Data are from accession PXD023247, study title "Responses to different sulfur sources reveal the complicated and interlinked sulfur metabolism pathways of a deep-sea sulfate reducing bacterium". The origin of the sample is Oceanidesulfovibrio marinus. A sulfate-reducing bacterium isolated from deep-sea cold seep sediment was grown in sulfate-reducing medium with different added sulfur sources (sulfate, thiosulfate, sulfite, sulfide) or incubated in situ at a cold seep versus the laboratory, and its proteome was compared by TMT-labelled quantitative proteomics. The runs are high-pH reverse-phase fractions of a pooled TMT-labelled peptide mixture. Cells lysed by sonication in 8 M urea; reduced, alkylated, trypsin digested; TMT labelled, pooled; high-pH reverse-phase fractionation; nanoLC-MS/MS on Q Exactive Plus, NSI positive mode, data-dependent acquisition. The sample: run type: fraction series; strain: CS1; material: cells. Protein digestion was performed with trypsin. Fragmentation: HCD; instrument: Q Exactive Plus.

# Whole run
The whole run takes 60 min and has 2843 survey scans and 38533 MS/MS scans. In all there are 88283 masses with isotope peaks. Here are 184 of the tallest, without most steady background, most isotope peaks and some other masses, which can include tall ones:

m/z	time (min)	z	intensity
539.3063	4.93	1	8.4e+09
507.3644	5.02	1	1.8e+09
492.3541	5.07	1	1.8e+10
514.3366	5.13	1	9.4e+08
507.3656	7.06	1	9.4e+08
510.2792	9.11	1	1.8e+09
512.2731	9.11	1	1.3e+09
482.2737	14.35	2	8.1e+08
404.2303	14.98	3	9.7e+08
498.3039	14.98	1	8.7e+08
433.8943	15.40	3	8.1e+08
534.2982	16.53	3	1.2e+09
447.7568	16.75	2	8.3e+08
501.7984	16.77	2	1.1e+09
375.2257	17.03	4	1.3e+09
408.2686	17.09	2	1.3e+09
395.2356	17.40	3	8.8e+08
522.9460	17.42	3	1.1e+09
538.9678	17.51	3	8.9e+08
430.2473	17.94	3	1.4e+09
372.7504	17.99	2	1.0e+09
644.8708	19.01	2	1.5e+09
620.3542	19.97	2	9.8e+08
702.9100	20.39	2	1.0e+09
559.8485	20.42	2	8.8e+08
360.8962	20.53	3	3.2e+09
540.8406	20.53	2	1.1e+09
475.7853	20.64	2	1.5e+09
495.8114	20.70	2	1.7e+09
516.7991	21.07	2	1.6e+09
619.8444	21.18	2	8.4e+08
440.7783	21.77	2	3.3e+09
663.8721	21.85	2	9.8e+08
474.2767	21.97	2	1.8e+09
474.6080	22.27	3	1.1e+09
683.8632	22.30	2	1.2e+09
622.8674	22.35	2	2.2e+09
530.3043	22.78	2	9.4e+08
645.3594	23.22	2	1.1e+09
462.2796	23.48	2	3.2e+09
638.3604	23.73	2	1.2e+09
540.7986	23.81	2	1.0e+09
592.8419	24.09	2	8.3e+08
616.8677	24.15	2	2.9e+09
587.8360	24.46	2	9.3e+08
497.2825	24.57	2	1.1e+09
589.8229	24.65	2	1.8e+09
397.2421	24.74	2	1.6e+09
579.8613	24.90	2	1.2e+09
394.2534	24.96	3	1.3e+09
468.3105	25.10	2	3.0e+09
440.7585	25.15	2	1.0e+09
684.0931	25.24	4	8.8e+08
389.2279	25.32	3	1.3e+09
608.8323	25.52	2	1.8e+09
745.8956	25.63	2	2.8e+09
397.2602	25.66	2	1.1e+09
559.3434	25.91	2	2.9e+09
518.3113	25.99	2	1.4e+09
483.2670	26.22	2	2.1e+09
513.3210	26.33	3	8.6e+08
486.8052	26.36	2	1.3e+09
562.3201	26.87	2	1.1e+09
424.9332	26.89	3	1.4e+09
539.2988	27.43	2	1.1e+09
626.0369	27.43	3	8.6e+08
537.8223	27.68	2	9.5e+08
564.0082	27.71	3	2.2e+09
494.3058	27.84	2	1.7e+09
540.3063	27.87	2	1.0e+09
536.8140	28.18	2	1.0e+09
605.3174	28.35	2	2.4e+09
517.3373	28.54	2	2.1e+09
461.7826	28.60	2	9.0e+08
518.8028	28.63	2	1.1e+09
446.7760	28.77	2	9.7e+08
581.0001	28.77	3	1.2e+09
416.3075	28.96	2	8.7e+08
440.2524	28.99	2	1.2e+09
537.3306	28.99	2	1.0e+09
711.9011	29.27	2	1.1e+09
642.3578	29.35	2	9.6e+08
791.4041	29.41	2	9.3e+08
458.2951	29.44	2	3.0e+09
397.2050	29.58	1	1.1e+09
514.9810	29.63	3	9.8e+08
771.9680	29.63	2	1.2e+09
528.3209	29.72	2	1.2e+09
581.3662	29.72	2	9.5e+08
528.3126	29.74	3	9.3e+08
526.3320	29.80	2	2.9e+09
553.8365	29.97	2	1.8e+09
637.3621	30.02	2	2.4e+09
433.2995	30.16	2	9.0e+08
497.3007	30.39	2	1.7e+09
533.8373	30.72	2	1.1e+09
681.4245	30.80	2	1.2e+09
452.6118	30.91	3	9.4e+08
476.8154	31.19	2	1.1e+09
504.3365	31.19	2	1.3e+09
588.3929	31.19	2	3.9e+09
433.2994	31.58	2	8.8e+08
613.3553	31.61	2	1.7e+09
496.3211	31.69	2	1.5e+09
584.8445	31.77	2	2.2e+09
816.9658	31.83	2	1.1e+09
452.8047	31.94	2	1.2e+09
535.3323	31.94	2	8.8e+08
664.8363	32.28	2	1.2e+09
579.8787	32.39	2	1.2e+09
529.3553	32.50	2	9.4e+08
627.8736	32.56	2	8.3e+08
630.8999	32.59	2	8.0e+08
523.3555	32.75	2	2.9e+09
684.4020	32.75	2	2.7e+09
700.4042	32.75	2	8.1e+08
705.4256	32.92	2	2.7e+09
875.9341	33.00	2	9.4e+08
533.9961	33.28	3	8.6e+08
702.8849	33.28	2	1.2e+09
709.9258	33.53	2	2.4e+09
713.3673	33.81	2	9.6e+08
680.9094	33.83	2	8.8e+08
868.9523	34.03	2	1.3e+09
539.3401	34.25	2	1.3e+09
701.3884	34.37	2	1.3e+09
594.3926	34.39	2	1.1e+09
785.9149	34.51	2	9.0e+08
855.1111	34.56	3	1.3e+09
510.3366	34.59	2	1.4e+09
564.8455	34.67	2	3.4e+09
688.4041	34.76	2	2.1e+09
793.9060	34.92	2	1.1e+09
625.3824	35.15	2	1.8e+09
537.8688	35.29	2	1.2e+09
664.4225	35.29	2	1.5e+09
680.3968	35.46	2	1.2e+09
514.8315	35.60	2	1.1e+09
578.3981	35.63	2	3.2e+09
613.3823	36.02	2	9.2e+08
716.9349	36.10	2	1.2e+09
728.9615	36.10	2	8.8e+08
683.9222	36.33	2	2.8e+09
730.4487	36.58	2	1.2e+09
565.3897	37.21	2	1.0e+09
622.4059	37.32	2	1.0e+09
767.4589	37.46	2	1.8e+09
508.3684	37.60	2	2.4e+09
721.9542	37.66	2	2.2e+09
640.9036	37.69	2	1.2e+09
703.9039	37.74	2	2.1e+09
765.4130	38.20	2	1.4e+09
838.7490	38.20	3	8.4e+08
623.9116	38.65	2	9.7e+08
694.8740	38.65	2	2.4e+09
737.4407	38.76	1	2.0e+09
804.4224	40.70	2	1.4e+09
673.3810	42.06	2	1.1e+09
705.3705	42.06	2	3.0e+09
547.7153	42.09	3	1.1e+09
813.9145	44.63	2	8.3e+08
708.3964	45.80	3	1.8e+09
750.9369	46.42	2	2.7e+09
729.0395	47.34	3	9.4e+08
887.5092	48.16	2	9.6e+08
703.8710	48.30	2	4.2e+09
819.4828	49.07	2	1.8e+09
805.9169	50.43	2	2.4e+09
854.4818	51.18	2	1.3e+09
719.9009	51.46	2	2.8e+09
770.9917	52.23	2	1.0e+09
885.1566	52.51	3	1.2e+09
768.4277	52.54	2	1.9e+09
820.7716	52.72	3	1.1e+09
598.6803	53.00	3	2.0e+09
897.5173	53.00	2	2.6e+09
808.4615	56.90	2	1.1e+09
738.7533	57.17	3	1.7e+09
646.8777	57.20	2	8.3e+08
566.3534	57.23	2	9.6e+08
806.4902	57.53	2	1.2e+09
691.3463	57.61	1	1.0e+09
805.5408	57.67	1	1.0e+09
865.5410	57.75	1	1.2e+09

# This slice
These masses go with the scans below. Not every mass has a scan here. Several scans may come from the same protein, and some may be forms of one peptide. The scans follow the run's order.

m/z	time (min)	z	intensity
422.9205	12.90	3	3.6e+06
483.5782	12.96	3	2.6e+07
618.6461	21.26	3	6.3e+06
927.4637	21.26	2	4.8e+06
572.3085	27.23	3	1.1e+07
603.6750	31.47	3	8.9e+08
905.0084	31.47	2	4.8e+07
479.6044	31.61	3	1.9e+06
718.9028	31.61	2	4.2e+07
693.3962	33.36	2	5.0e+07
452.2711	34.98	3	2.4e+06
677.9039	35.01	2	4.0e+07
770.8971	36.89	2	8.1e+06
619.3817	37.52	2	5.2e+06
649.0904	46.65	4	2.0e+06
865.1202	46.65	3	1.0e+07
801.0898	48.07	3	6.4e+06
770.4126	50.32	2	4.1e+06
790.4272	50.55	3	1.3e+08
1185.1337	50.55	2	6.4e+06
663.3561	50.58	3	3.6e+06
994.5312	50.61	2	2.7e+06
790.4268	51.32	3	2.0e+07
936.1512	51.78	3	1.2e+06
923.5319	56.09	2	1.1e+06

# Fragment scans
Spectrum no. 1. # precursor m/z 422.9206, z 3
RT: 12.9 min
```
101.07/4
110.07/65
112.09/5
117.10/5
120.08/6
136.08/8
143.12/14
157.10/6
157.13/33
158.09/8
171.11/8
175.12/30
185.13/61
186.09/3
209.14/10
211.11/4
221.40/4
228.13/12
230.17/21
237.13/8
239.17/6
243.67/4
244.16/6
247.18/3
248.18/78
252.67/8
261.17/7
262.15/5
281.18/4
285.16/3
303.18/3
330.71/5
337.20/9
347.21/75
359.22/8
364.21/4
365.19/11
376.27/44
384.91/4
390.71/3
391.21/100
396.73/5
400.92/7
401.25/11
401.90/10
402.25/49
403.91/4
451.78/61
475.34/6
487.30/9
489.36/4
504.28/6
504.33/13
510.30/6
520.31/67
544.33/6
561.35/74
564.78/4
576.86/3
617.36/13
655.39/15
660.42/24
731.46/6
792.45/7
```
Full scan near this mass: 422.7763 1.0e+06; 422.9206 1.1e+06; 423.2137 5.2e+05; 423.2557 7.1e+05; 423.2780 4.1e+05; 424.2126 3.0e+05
Peak assignments: none
Call: not identified

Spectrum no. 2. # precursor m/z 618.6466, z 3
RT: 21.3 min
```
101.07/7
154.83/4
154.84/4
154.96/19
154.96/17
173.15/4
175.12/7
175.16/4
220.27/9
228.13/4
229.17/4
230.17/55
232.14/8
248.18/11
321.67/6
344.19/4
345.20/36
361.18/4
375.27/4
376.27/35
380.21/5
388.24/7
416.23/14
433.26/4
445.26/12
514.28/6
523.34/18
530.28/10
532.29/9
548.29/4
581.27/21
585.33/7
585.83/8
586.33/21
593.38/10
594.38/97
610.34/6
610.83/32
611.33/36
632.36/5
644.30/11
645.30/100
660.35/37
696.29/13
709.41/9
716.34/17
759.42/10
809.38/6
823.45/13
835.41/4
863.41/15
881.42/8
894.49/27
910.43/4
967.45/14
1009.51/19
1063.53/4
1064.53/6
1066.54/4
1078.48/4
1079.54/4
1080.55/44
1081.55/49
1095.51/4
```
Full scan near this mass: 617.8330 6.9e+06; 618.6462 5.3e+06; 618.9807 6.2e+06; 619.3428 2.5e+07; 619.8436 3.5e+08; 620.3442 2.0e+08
Peak assignments:
y1	175.12
y3	361.18
y5	581.27
y6	696.29
y7	809.38
y8	910.43
y9	967.45
y10	1095.51
b3	445.26
b4	532.29
b5	660.35
b6	759.42
y10-NH3	1078.48
b4-H2O	514.28
a5	632.36
imm Q	101.07
intact tag	230.17
Call: (tmt)-SGASQVQGTIN(deam)GYGER 90%
From: Citramalate synthase (E8L03_14865, A0ABX6NJC9)

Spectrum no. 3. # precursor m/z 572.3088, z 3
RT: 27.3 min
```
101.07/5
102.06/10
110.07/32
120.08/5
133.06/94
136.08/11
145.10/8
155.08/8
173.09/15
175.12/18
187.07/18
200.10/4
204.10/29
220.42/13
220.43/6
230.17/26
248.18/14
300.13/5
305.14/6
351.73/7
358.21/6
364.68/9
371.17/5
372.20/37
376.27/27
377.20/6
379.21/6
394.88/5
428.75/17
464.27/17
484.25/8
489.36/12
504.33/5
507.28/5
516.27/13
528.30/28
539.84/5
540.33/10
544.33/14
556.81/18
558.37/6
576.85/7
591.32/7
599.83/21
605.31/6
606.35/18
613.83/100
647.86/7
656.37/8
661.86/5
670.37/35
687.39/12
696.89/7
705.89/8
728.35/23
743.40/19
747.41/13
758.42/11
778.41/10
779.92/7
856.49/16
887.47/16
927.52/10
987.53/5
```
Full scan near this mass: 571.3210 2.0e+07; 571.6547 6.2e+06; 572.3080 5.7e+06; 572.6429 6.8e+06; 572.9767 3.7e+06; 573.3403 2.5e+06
Peak assignments: none
Call: unidentified

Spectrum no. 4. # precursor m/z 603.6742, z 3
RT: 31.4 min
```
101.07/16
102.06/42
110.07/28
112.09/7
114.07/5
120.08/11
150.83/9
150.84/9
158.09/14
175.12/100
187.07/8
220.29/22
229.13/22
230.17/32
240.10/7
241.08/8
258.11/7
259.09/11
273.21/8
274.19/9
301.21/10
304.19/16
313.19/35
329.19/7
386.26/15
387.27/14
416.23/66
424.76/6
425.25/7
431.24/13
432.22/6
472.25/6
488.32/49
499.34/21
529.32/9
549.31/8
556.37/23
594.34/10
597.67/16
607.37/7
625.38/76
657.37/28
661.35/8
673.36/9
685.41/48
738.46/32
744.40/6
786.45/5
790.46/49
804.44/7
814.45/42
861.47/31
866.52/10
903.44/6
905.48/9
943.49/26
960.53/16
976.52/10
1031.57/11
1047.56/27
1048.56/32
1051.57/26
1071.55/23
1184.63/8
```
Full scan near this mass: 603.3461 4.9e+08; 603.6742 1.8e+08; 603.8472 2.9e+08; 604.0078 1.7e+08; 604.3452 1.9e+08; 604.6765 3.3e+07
Peak assignments:
y1	175.12
y2	274.19
y3	387.27
y4	488.32
y5	625.38
y5^2	313.19
y6	738.46
y7	866.52
b2	386.26
b3	499.34
b4	556.37
b5	685.41
b6	814.45
b7	943.49
b8	1071.55
b9	1184.63
b10^2	661.35
y1-NH3	158.09
y5-H2O	607.37
y5-H2O^2	304.19
y7-H2O^2	424.76
y7-NH3^2	425.25
a6	786.45
prec-H2O^3	597.67
internal-GE	187.07
internal-EQ-H2O	240.10
internal-EE-H2O	241.08
internal-EQ	258.11
internal-EE	259.09
imm Q	101.07
imm E	102.06
imm H	110.07
imm R-NH3	112.09
intact tag	230.17
Call: (tmt)-GVLGEEEQIHTIVR 99%
From: Glycine betaine ABC transporter substrate-binding protein (E8L03_01720, A0ABX6NBV0)

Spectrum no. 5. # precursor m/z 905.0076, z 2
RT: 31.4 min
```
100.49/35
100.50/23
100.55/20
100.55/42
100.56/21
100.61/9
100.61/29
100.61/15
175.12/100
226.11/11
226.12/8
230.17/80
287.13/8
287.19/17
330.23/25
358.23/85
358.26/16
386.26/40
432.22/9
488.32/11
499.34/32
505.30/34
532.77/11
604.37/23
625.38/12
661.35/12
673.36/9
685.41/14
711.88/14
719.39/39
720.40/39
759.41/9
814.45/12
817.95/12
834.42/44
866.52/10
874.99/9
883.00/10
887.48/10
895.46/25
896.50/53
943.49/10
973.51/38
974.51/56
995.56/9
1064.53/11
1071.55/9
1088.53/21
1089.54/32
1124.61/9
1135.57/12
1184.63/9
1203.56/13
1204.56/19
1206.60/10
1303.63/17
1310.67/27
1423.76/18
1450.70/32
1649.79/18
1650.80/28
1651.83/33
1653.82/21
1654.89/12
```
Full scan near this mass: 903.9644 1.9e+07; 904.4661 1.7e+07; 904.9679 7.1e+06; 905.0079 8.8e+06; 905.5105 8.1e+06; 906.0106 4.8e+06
The same neutral mass as scan 4, at another charge and at about the same time. Recurring here: that scan's b7, b8, b9, b10^2, y1, y4, y5 and y7.
Peak assignments:
y1	175.12
y4	488.32
y5	625.38
y7	866.52
y8	995.56
y9	1124.61
y11	1310.67
y12	1423.76
b1	287.19
b2	386.26
b3	499.34
b5	685.41
b6	814.45
b7	943.49
b8	1071.55
b9	1184.63
b10^2	661.35
b11^2	711.88
b13^2	817.95
b12-H2O^2	759.41
a2	358.26
intact tag	230.17
Call: (tmt)-GVLGEEEQIHTIVR 99%
From: Glycine betaine ABC transporter substrate-binding protein (E8L03_01720, A0ABX6NBV0)
Probably mixed in: (tmt)-QFVDDSAAAAGLGAER, charge 2, m/z 903.96; its peaks: y4 432.22, b2 505.30, b3 604.37, y7 673.36, b4 719.39, b5 834.42, y11 973.51, y12 1088.53, y13 1203.56

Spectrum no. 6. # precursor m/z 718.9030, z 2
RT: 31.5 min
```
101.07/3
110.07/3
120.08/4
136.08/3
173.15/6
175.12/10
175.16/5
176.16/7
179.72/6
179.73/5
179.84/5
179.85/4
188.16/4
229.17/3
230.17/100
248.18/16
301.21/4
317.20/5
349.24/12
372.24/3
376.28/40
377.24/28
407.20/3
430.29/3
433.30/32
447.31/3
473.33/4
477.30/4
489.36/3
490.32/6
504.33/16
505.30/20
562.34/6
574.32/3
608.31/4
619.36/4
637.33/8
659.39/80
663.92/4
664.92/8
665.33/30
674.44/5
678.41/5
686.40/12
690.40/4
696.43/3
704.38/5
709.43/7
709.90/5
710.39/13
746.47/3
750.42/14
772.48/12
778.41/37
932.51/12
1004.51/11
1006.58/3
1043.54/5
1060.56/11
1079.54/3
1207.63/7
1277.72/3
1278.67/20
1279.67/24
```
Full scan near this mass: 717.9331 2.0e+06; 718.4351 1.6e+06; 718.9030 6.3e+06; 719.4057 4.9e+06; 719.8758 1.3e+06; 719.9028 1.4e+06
Peak assignments:
y1	376.28
y2	433.30
y3	562.34
y4	659.39
y5	772.48
y6	932.51
y7	1060.56
b1	377.24
b2	505.30
b3	665.33
b4	778.41
b6	1004.51
y7-NH3	1043.54
a1	349.24
a2	477.30
a3	637.33
a4	750.42
prec-H2O^2	709.90
prec-NH3^2	710.39
imm Q	101.07
imm F	120.08
intact tag	230.17
Call: (tmt)-FQC(cam)LPEGK(tmt) 99%
From: Citramalate synthase (E8L03_14865, A0ABX6NJC9)

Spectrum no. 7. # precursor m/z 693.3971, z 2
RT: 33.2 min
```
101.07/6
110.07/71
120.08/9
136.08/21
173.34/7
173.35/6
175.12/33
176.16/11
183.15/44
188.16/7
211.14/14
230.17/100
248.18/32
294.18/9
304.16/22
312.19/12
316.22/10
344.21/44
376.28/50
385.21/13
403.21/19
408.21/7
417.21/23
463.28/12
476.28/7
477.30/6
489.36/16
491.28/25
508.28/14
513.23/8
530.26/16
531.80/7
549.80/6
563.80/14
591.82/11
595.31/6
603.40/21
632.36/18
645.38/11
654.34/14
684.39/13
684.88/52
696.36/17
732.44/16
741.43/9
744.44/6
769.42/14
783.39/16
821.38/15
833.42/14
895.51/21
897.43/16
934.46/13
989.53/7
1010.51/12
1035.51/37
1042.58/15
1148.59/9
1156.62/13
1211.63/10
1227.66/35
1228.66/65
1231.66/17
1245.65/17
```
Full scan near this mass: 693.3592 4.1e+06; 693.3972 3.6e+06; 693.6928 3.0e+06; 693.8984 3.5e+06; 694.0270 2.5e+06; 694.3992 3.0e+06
Peak assignments:
y1	376.28
y2	489.36
y3	603.40
y4	732.44
y5	895.51
y6	1042.58
b1	344.21
b2	491.28
b3	654.34
b4	783.39
b5	897.43
b6	1010.51
a1	316.22
a2	463.28
prec-H2O^2	684.39
prec-NH3^2	684.88
imm F	120.08
imm Y	136.08
intact tag	230.17
Call: (tmt)-NFYENLK(tmt) 99%
From: VacJ family lipoprotein (DQK91_08305, A0A6P1ZKX7)

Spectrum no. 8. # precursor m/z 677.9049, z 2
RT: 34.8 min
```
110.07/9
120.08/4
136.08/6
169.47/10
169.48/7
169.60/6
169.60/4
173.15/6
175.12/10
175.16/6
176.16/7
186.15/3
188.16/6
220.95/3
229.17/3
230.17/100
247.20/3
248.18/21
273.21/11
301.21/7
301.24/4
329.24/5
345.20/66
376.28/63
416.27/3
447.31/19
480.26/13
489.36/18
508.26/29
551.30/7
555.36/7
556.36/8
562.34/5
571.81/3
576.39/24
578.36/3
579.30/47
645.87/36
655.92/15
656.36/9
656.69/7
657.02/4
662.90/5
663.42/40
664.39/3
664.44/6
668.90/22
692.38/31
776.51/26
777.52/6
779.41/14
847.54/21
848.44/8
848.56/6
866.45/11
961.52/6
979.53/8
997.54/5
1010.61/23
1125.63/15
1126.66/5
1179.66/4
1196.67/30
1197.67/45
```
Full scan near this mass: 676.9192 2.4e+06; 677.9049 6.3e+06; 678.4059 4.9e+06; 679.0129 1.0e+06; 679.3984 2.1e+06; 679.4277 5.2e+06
Peak assignments:
y1	376.28
y2	489.36
y3	576.39
y4	663.42
y5	776.51
y6	847.54
y7	1010.61
b1	345.20
b2	508.26
b3	579.30
b4	692.38
b5	779.41
b6	866.45
b7	979.53
b6-H2O	848.44
b7-H2O	961.52
a2	480.26
a3	551.30
a4	664.39
prec-H2O^2	668.90
imm Y	136.08
intact tag	230.17
Call: (tmt)-DYALSSLK(tmt) 99%
From: Citramalate synthase (E8L03_14865, A0ABX6NJC9)

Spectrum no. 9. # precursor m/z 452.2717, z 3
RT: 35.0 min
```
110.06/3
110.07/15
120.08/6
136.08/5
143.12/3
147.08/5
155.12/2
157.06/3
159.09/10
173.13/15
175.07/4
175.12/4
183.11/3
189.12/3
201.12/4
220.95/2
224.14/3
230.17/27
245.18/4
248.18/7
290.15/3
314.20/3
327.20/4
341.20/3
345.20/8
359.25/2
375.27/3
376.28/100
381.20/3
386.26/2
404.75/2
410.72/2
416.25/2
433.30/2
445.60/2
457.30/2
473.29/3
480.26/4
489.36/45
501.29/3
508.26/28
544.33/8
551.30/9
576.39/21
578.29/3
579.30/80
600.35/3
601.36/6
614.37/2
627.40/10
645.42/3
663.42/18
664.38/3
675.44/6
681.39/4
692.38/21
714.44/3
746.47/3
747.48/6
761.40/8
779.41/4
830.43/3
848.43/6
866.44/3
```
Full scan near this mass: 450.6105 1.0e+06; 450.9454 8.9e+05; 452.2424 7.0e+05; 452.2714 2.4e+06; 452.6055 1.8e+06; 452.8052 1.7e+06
The same neutral mass as scan 8, at another charge and at about the same time. Recurring here: that scan's b3, b4, b5, b6, y1, y2, y3 and y4.
Peak assignments:
y1	376.28
y2	489.36
y2^2	245.18
y3	576.39
y4	663.42
b1	345.20
b2	508.26
b3	579.30
b4	692.38
b5	779.41
b6	866.44
y1-NH3	359.25
y4-H2O	645.42
b5-H2O	761.40
b6-H2O	848.43
a2	480.26
a3	551.30
a4	664.38
internal-SS-CO	147.08
internal-SS-H2O	157.06
internal-LS-CO	173.13
internal-SS	175.07
internal-LS-H2O	183.11
internal-LS	201.12
imm Y	136.08
intact tag	230.17
Call: (tmt)-DYALSSLK(tmt) 99%
From: Citramalate synthase (E8L03_14865, A0ABX6NJC9)

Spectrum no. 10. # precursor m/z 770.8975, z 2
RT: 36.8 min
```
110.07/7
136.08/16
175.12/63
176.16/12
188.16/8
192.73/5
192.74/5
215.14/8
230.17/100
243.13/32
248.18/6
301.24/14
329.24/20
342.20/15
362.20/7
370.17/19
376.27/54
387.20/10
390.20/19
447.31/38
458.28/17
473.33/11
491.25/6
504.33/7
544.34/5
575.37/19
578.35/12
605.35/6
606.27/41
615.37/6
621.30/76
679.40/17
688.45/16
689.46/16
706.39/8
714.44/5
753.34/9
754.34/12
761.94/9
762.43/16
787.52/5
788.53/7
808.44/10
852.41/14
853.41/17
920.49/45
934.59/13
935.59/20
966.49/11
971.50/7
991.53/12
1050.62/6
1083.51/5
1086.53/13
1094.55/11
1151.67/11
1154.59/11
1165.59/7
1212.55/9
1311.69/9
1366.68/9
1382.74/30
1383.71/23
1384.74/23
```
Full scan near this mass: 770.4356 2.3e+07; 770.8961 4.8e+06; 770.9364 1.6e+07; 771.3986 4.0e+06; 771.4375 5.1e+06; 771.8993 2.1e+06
Peak assignments:
y1	175.12
y3	387.20
y5	621.30
y9	1083.51
y10	1212.55
b1	329.24
b2	458.28
b3	605.35
b4	706.39
b6	920.49
b7	991.53
b8	1154.59
b10	1366.68
y3-NH3	370.17
a1	301.24
imm Y	136.08
intact tag	230.17
Call: (tmt)-VEFTVDAYPDR 99%
From: Efflux transporter periplasmic adaptor subunit (DQK91_00095, A0A6P1ZLI0)

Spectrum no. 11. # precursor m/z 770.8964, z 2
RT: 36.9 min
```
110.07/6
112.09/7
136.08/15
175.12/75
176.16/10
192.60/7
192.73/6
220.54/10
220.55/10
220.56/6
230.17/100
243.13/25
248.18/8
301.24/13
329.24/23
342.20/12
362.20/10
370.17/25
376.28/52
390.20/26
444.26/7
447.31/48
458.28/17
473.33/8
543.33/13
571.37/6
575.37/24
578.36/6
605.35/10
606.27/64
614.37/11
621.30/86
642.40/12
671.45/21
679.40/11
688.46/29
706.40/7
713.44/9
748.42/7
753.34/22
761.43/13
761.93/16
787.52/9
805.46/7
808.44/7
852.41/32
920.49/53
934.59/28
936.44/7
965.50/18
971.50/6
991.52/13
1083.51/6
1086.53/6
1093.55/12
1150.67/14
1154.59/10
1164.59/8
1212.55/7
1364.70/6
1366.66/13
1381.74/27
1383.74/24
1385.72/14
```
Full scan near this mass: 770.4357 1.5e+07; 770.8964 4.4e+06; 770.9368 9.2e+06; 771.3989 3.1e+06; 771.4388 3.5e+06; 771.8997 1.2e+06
Same precursor as scan 10 and at about the same time. The peaks in common include that scan's b6, b7, b8, b10, y1, y5, y9 and y10.
Peak assignments:
y1	175.12
y5	621.30
y8	936.44
y9	1083.51
y10	1212.55
b1	329.24
b2	458.28
b3	605.35
b4	706.40
b5	805.46
b6	920.49
b7	991.52
b8	1154.59
b10	1366.66
y3-NH3	370.17
a1	301.24
imm R-NH3	112.09
imm Y	136.08
intact tag	230.17
Call: (tmt)-VEFTVDAYPDR 99%
From: Efflux transporter periplasmic adaptor subunit (DQK91_00095, A0A6P1ZLI0)

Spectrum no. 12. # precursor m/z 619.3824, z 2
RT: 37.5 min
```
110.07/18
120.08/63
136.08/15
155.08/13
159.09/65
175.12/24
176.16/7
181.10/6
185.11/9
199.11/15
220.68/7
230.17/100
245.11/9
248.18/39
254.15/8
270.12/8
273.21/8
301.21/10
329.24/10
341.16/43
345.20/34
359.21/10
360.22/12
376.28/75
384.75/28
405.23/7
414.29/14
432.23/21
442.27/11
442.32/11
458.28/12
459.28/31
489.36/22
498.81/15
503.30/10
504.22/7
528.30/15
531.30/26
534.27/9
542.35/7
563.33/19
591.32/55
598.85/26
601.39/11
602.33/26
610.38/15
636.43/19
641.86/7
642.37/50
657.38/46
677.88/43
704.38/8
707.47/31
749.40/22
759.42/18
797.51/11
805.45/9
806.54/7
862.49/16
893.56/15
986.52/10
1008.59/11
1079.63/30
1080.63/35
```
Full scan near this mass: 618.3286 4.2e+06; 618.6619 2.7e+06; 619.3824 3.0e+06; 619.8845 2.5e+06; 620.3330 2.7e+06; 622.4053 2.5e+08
Peak assignments:
y1	376.28
y2	489.36
y3	636.43
y4	707.47
y5	806.54
y6	893.56
b1	345.20
b2	432.23
b3	531.30
b4	602.33
b5	749.40
b6	862.49
a3	503.30
prec-H2O^2	610.38
imm F	120.08
intact tag	230.17
Call: (tmt)-DSVAFLK(tmt) 99%
From: Citramalate synthase (E8L03_14865, A0ABX6NJC9)

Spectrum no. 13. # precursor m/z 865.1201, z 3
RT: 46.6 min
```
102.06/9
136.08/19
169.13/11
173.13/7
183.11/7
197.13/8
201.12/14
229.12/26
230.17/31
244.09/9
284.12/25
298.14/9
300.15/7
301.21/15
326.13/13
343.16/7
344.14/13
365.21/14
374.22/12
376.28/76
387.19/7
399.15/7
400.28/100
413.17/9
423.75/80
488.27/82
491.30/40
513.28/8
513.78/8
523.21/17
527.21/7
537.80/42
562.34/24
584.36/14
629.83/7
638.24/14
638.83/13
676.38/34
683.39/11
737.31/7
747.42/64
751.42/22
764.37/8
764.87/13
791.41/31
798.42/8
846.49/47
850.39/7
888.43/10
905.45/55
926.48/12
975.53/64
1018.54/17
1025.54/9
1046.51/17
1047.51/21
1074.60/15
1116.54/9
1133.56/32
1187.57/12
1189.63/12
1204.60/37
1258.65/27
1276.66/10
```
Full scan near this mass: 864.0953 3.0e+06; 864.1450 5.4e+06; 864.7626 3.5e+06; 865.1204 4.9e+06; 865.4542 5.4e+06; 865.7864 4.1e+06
Peak assignments:
y1	376.28
y2	491.30
y3	562.34
y4	676.38
y5	791.41
y6	905.45
y7	1018.54
y8	1133.56
y9	1204.60
b1	301.21
b2	400.28
b4	584.36
b5	747.42
b6	846.49
b7	975.53
b8	1074.60
b9	1189.63
b10	1276.66
y6-NH3	888.43
y8-NH3	1116.54
y9-NH3	1187.57
b10-H2O	1258.65
internal-VP-CO	169.13
internal-SI-CO	173.13
internal-SI-H2O	183.11
internal-VP	197.13
internal-SI	201.12
internal-VE	229.12
internal-IAD	300.15
internal-EVD-H2O	326.13
internal-DLN	343.16
internal-EVD	344.14
internal-DSIA	387.19
imm E	102.06
imm Y	136.08
intact tag	230.17
Call: (tmt)-AVPSYVEVDSIADLNDNADK(tmt) 99%
From: Glycine betaine ABC transporter substrate-binding protein (E8L03_01720, A0ABX6NBV0)

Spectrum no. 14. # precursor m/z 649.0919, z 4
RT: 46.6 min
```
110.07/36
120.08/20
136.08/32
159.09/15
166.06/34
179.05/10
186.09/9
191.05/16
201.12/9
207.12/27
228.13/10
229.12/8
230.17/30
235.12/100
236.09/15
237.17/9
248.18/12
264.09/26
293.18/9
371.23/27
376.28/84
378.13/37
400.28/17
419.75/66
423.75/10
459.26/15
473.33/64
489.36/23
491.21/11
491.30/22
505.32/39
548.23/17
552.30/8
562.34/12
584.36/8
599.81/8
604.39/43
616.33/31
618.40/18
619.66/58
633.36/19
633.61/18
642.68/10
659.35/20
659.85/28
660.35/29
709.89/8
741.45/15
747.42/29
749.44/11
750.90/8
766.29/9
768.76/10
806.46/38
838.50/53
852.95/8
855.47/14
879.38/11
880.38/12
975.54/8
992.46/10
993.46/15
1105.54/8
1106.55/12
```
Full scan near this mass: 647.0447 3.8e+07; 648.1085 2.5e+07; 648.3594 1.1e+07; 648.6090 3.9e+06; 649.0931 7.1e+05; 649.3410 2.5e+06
Same neutral mass as scan 13, at another charge and at about the same time. Recurring here: that scan's b2, b4, b5, b7, y1, y2 and y3.
Peak assignments:
y1	376.28
y2	491.30
y3	562.34
y10^2	659.35
b2	400.28
b4	584.36
b5	747.42
b7	975.54
imm Y	136.08
intact tag	230.17
y10^2 isotope	659.85
y10^2 2nd isotope	660.35
Call: (tmt)-AVPSYVEVDSIADLNDNADK(tmt) 90%
From: Glycine betaine ABC transporter substrate-binding protein (E8L03_01720, A0ABX6NBV0)

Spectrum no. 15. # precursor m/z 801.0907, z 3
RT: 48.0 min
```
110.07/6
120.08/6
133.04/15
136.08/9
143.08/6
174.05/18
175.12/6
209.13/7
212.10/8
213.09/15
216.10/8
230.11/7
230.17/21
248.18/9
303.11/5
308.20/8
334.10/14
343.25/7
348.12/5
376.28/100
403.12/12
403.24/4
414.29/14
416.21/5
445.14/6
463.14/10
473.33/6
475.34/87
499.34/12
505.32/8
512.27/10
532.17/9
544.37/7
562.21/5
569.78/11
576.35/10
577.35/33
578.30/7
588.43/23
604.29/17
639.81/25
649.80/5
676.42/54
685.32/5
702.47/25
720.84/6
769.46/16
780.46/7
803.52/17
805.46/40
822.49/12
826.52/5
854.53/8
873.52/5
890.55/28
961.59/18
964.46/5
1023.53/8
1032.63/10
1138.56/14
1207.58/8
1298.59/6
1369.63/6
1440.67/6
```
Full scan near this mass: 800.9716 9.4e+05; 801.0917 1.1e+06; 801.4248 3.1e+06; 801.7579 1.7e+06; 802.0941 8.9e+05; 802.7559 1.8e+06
Peak assignments:
y1	376.28
y2	475.34
y3	588.43
y4	702.47
y5	803.52
y6	890.55
y7	961.59
y8	1032.63
b1	343.25
b2	414.29
b3	577.35
b4	676.42
b5	805.46
b6	1023.53
b7	1138.56
b8	1298.59
b9	1369.63
b10	1440.67
y6-NH3	873.52
internal-AA	143.08
internal-AAS-H2O	212.10
internal-TN	216.10
internal-AAS	230.11
internal-C(cam)AA	303.11
internal-W(diox)D	334.10
internal-EW(diox)	348.12
internal-STNL	416.21
internal-EW(diox)D-H2O	445.14
internal-EW(diox)D	463.14
internal-VEW(diox)D	562.21
imm C(cam)	133.04
imm Y	136.08
intact tag	230.17
Call: (tmt)-LAYVEW(diox)DC(cam)AAASTNLVK(tmt) 90%
From: Glycine betaine ABC transporter substrate-binding protein (E8L03_01720, A0ABX6NBV0)

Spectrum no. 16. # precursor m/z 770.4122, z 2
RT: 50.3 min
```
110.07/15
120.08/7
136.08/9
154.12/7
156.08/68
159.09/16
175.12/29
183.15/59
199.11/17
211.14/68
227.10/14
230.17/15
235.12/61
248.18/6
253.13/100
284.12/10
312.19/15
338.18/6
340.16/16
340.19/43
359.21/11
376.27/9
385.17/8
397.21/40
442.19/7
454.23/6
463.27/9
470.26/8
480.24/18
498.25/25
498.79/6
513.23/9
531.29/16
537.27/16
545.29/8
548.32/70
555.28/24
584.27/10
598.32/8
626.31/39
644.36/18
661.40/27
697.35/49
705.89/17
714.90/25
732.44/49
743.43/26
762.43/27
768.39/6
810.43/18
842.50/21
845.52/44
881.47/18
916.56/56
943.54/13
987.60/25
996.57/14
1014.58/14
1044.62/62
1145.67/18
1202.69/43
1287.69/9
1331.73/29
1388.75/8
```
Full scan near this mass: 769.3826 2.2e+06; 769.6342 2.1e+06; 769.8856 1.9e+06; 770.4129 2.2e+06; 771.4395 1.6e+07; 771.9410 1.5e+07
Peak assignments:
y1	156.08
y2	253.13
y3	340.16
b1	359.21
b2	545.29
b3	644.36
b4	743.43
b5	842.50
b6	943.54
b7	1014.58
b9	1287.69
y2-H2O	235.12
b7-H2O	996.57
imm H	110.07
imm W	159.09
intact tag	230.17
Call: (tmt)-EWVVVTAWSPH 99%
From: Glycine betaine ABC transporter substrate-binding protein (E8L03_01720, A0ABX6NBV0)

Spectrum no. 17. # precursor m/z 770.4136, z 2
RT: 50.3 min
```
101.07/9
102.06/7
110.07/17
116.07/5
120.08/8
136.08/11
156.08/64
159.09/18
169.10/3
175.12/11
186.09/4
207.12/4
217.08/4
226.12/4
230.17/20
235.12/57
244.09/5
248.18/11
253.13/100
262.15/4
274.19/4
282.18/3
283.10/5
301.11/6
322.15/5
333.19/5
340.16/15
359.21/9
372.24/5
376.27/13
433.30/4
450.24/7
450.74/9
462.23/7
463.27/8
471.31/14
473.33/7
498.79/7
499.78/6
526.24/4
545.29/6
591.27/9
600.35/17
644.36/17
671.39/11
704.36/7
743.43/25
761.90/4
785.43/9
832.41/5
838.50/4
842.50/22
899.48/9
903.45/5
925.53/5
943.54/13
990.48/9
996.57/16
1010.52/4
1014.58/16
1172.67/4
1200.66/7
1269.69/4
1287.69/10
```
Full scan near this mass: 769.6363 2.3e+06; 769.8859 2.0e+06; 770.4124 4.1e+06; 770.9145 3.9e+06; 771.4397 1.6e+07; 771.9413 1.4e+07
Same precursor as scan 16 and at about the same time. Recurring here: that scan's b4, b5, b6, b7, b9, y1, y2 and y3.
Peak assignments:
y1	156.08
y2	253.13
y3	340.16
y4	526.24
b1	359.21
b2	545.29
b3	644.36
b4	743.43
b5	842.50
b6	943.54
b7	1014.58
b8	1200.66
b9	1287.69
y2-H2O	235.12
y3-H2O	322.15
b6-H2O	925.53
b7-H2O	996.57
b9-H2O	1269.69
a8	1172.67
prec-NH3^2	761.90
imm E	102.06
imm H	110.07
imm W	159.09
intact tag	230.17
Call: (tmt)-EWVVVTAWSPH 99%
From: Glycine betaine ABC transporter substrate-binding protein (E8L03_01720, A0ABX6NBV0)

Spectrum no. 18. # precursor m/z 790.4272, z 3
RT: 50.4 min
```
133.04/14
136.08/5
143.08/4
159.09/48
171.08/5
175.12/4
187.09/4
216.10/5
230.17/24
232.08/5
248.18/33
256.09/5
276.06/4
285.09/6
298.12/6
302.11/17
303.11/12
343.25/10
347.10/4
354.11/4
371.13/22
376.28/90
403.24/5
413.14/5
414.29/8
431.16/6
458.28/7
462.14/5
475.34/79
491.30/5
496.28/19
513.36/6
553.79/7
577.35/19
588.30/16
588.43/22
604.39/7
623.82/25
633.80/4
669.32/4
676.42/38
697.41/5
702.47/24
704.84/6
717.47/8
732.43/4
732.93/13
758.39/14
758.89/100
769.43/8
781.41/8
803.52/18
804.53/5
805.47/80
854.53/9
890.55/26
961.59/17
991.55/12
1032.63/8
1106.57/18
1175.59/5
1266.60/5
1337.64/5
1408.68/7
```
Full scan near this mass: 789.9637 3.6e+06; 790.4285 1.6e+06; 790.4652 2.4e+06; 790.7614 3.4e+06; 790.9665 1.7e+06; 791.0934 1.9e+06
Against scan 15, this peptide measures about 31.99 Da lighter. Shared peaks include that scan's y1, y2, y3, y4, y5, y6, y7 and y8. Moved by the same mass: scan 15's b6 to 991.55, b7 to 1106.57, b8 to 1266.60, b9 to 1337.64, b10 to 1408.68.
Peak assignments:
y1	376.28
y2	475.34
y3	588.43
y4	702.47
y5	803.52
y6	890.55
y7	961.59
y8	1032.63
b1	343.25
b2	414.29
b3	577.35
b4	676.42
b5	805.47
b6	991.55
b7	1106.57
b8	1266.60
b9	1337.64
b10	1408.68
internal-AA	143.08
internal-TN	216.10
internal-C(cam)A	232.08
internal-DC(cam)	276.06
internal-WD	302.11
internal-C(cam)AA	303.11
internal-DC(cam)A	347.10
internal-EWD-H2O	413.14
internal-EWD	431.16
internal-WDC(cam)	462.14
imm C(cam)	133.04
imm Y	136.08
imm W	159.09
intact tag	230.17
Call: (tmt)-LAYVEWDC(cam)AAASTNLVK(tmt) 99%
From: Glycine betaine ABC transporter substrate-binding protein (E8L03_01720, A0ABX6NBV0)

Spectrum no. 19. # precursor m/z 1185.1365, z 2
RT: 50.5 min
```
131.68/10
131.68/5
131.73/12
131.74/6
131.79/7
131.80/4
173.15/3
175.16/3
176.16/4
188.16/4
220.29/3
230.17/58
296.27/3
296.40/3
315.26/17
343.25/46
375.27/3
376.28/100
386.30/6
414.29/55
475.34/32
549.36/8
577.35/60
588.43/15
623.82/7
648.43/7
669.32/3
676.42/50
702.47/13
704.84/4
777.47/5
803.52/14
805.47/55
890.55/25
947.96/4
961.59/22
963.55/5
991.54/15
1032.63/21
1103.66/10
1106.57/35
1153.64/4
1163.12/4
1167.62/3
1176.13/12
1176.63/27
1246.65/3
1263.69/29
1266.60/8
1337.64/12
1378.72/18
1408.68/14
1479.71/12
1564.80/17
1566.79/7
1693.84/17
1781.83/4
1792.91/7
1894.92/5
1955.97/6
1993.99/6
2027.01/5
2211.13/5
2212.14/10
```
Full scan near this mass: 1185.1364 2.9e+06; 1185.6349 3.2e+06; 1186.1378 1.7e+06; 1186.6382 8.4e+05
The same neutral mass as scan 18, in a different charge state and at about the same time. Recurring here: scan 18's y1, y2, y3, y4, y5, y6, y7 and y8.
Peak assignments:
y1	376.28
y2	475.34
y3	588.43
y4	702.47
y5	803.52
y6	890.55
y7	961.59
y8	1032.63
y9	1103.66
y10	1263.69
y11	1378.72
y12	1564.80
y13	1693.84
y14	1792.91
y15	1955.97
y16	2027.01
b1	343.25
b2	414.29
b3	577.35
b4	676.42
b5	805.47
b6	991.54
b7	1106.57
b8	1266.60
b9	1337.64
b10	1408.68
b11	1479.71
b14	1781.83
b15	1894.92
b16	1993.99
a1	315.26
a2	386.30
a3	549.36
a4	648.43
a5	777.47
a6	963.55
prec-H2O^2	1176.13
prec-NH3^2	1176.63
intact tag	230.17
Call: (tmt)-LAYVEWDC(cam)AAASTNLVK(tmt) 99%
From: Glycine betaine ABC transporter substrate-binding protein (E8L03_01720, A0ABX6NBV0)

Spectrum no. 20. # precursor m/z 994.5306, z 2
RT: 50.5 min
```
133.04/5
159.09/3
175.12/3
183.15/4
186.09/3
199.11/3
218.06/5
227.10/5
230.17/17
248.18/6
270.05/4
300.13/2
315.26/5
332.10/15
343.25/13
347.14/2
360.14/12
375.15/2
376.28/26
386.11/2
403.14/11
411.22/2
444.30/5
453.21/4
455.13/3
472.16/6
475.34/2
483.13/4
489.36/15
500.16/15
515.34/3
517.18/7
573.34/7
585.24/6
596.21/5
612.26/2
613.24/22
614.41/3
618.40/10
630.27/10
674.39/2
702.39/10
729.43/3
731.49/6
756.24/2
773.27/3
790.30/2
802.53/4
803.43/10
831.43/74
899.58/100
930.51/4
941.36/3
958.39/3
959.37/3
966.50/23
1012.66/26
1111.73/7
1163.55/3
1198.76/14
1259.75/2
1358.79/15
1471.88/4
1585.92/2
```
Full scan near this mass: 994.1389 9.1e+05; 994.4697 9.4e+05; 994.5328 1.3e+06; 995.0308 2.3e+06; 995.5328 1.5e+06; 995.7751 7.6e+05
Peak assignments:
y1	376.28
y2	489.36
y3	618.40
y4	731.49
y5	802.53
y6	899.58
y7	1012.66
y8	1111.73
y9	1198.76
y10	1358.79
y11	1471.88
y12	1585.92
b2	218.06
b3	332.10
b4	403.14
b5	517.18
b6	630.27
b7	790.30
b4-NH3	386.11
b5-NH3	500.16
b6-H2O	612.26
b6-NH3	613.24
b7-NH3	773.27
b9-H2O	958.39
b9-NH3	959.37
a1	133.04
a4	375.15
internal-NA	186.09
internal-NAN	300.13
internal-C(cam)SV	347.14
internal-PALE	411.22
intact tag	230.17
Call: C(cam)GNANLC(cam)SVIPALELK(tmt) 99%
From: Citramalate synthase (E8L03_14865, A0ABX6NJC9)

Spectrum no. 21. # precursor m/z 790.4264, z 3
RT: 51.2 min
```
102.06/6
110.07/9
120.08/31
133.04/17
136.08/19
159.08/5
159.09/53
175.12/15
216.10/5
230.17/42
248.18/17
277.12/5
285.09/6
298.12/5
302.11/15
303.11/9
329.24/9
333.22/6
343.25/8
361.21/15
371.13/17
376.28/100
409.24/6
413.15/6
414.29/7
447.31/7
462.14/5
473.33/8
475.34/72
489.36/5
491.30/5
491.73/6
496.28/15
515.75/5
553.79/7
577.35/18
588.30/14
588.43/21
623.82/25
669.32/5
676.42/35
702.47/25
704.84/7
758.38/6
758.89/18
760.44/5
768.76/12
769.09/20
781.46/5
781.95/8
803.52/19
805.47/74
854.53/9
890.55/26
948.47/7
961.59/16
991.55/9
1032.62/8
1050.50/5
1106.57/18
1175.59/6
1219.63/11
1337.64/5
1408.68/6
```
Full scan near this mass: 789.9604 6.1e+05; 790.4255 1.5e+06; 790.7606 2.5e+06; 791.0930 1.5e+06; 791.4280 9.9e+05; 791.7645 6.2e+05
The same neutral mass as scan 19, in a different charge state. The peaks in common include that scan's y1, y2, y3, y4, y5, y6, y7 and y8.
Peak assignments:
y1	376.28
y2	475.34
y3	588.43
y4	702.47
y5	803.52
y6	890.55
y7	961.59
y8	1032.62
b1	343.25
b2	414.29
b3	577.35
b4	676.42
b5	805.47
b6	991.55
b7	1106.57
b9	1337.64
b10	1408.68
internal-AS	159.08
internal-TN	216.10
internal-WD	302.11
internal-C(cam)AA	303.11
internal-WDC(cam)	462.14
imm E	102.06
imm C(cam)	133.04
imm Y	136.08
imm W	159.09
intact tag	230.17
Call: (tmt)-LAYVEWDC(cam)AAASTNLVK(tmt) 99%
From: Glycine betaine ABC transporter substrate-binding protein (E8L03_01720, A0ABX6NBV0)

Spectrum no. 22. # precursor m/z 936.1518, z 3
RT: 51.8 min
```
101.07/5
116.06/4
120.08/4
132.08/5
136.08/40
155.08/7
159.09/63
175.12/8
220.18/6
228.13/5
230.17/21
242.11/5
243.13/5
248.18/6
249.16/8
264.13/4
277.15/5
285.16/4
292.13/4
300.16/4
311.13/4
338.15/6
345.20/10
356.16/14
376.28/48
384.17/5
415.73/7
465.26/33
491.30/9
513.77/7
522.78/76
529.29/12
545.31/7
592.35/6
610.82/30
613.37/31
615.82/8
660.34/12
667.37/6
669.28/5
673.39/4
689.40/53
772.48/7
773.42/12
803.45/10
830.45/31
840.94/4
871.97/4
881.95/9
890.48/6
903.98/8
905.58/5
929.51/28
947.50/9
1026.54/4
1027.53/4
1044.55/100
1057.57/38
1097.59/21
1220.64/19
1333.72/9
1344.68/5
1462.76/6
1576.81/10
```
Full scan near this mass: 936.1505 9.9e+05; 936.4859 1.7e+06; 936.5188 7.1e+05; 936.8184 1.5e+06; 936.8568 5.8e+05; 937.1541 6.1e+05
Peak assignments:
y1	376.28
y2	491.30
y3	592.35
y4	689.40
y4^2	345.20
y5	803.45
y6	890.48
y7	947.50
y8	1044.55
y8^2	522.78
y9^2	615.82
y11	1344.68
b3	545.31
b4	660.34
b5	773.42
b6	830.45
b7	929.51
b8	1057.57
b9	1220.64
b10	1333.72
b11	1462.76
b13	1576.81
y8-H2O	1026.54
y8-NH3	1027.53
y8-H2O^2	513.77
internal-PG	155.08
internal-VQ	228.13
internal-PGS	242.11
internal-IE	243.13
internal-YI-CO	249.16
internal-QY-CO	264.13
internal-YI	277.15
internal-GVQ	285.16
internal-QY	292.13
internal-IEG	300.16
internal-PGSN	356.16
imm Q	101.07
imm Y	136.08
imm W	159.09
intact tag	230.17
Call: (tmt)-SLDDLGVQYIEGGWPGSNPTDK(tmt) 99%
From: Citramalate synthase (E8L03_14865, A0ABX6NJC9)

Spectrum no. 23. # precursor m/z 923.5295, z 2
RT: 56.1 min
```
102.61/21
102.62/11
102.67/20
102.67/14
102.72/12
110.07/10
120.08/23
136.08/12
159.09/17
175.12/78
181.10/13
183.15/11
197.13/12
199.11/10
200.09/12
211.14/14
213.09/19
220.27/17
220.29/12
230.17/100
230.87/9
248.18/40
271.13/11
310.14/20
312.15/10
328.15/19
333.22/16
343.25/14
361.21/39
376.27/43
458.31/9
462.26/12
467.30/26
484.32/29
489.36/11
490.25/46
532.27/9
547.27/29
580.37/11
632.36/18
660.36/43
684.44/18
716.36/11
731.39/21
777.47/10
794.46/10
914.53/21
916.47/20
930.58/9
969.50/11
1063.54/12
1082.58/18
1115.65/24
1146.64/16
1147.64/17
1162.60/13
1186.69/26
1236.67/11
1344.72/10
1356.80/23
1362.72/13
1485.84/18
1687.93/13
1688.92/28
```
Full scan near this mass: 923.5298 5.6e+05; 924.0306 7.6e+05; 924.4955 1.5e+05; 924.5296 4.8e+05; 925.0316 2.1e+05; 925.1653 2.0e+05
Peak assignments:
y1	175.12
y4	484.32
y6	684.44
y8	930.58
y10	1115.65
y11	1186.69
y13	1356.80
y14	1485.84
b1	361.21
b2	490.25
b3	547.27
b4	660.36
b5	731.39
b7	916.47
b8	1063.54
b9	1162.60
b11	1362.72
y4-NH3	467.30
b11-H2O	1344.72
a1	333.22
a2	462.26
a4	632.36
prec-H2O^2	914.53
internal-LP-CO	183.15
internal-LP	211.14
imm F	120.08
intact tag	230.17
Call: (tmt)-MEGIAGQFVSLPLVR 99%
From: Peptide transporter (DQK91_08420, A0A6P1ZLG3)

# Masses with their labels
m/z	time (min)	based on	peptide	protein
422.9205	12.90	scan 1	not assigned	-
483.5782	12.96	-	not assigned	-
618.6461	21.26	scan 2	(tmt)-SGASQVQGTIN(deam)GYGER	Citramalate synthase (A0ABX6NJC9)
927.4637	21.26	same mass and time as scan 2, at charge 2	(tmt)-SGASQVQGTIN(deam)GYGER	Citramalate synthase (A0ABX6NJC9)
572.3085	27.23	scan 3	not assigned	-
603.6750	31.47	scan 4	(tmt)-GVLGEEEQIHTIVR	Glycine betaine ABC transporter substrate-binding protein (A0ABX6NBV0)
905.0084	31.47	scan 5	(tmt)-GVLGEEEQIHTIVR	Glycine betaine ABC transporter substrate-binding protein (A0ABX6NBV0)
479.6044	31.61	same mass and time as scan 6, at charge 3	(tmt)-FQC(cam)LPEGK(tmt)	Citramalate synthase (A0ABX6NJC9)
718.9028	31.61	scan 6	(tmt)-FQC(cam)LPEGK(tmt)	Citramalate synthase (A0ABX6NJC9)
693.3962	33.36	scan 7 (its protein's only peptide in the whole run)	(tmt)-NFYENLK(tmt)	VacJ family lipoprotein (A0A6P1ZKX7) (rests on one peptide)
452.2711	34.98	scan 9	(tmt)-DYALSSLK(tmt)	Citramalate synthase (A0ABX6NJC9)
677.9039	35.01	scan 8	(tmt)-DYALSSLK(tmt)	Citramalate synthase (A0ABX6NJC9)
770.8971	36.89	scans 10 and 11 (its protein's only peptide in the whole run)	(tmt)-VEFTVDAYPDR	Efflux transporter periplasmic adaptor subunit (A0A6P1ZLI0) (rests on one peptide)
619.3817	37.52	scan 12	(tmt)-DSVAFLK(tmt)	Citramalate synthase (A0ABX6NJC9)
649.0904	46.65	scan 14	(tmt)-AVPSYVEVDSIADLNDNADK(tmt)	Glycine betaine ABC transporter substrate-binding protein (A0ABX6NBV0)
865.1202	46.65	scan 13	(tmt)-AVPSYVEVDSIADLNDNADK(tmt)	Glycine betaine ABC transporter substrate-binding protein (A0ABX6NBV0)
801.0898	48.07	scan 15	(tmt)-LAYVEW(diox)DC(cam)AAASTNLVK(tmt)	Glycine betaine ABC transporter substrate-binding protein (A0ABX6NBV0)
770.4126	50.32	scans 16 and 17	(tmt)-EWVVVTAWSPH	Glycine betaine ABC transporter substrate-binding protein (A0ABX6NBV0)
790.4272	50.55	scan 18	(tmt)-LAYVEWDC(cam)AAASTNLVK(tmt)	Glycine betaine ABC transporter substrate-binding protein (A0ABX6NBV0)
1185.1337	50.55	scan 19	(tmt)-LAYVEWDC(cam)AAASTNLVK(tmt)	Glycine betaine ABC transporter substrate-binding protein (A0ABX6NBV0)
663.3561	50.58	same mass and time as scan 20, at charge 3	C(cam)GNANLC(cam)SVIPALELK(tmt)	Citramalate synthase (A0ABX6NJC9)
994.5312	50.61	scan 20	C(cam)GNANLC(cam)SVIPALELK(tmt)	Citramalate synthase (A0ABX6NJC9)
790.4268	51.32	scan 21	(tmt)-LAYVEWDC(cam)AAASTNLVK(tmt)	Glycine betaine ABC transporter substrate-binding protein (A0ABX6NBV0)
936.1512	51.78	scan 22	(tmt)-SLDDLGVQYIEGGWPGSNPTDK(tmt)	Citramalate synthase (A0ABX6NJC9)
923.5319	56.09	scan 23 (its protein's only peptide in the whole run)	(tmt)-MEGIAGQFVSLPLVR	Peptide transporter (A0A6P1ZLG3) (rests on one peptide)

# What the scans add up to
- Scans 2, 6, 8, 9, 12, 20 and 22: 6 peptides of Citramalate synthase (E8L03_14865, A0ABX6NJC9). These scans cover residues 33-54, 128-134, 156-163, 224-255 and 260-267 of its 536 residues.
- Scans 4, 5, 13, 14, 15, 16, 17, 18, 19 and 21: 4 peptides of Glycine betaine ABC transporter substrate-binding protein (E8L03_01720, A0ABX6NBV0). These scans cover residues 31-47, 115-134, 186-196 and 212-225 of its 286 residues.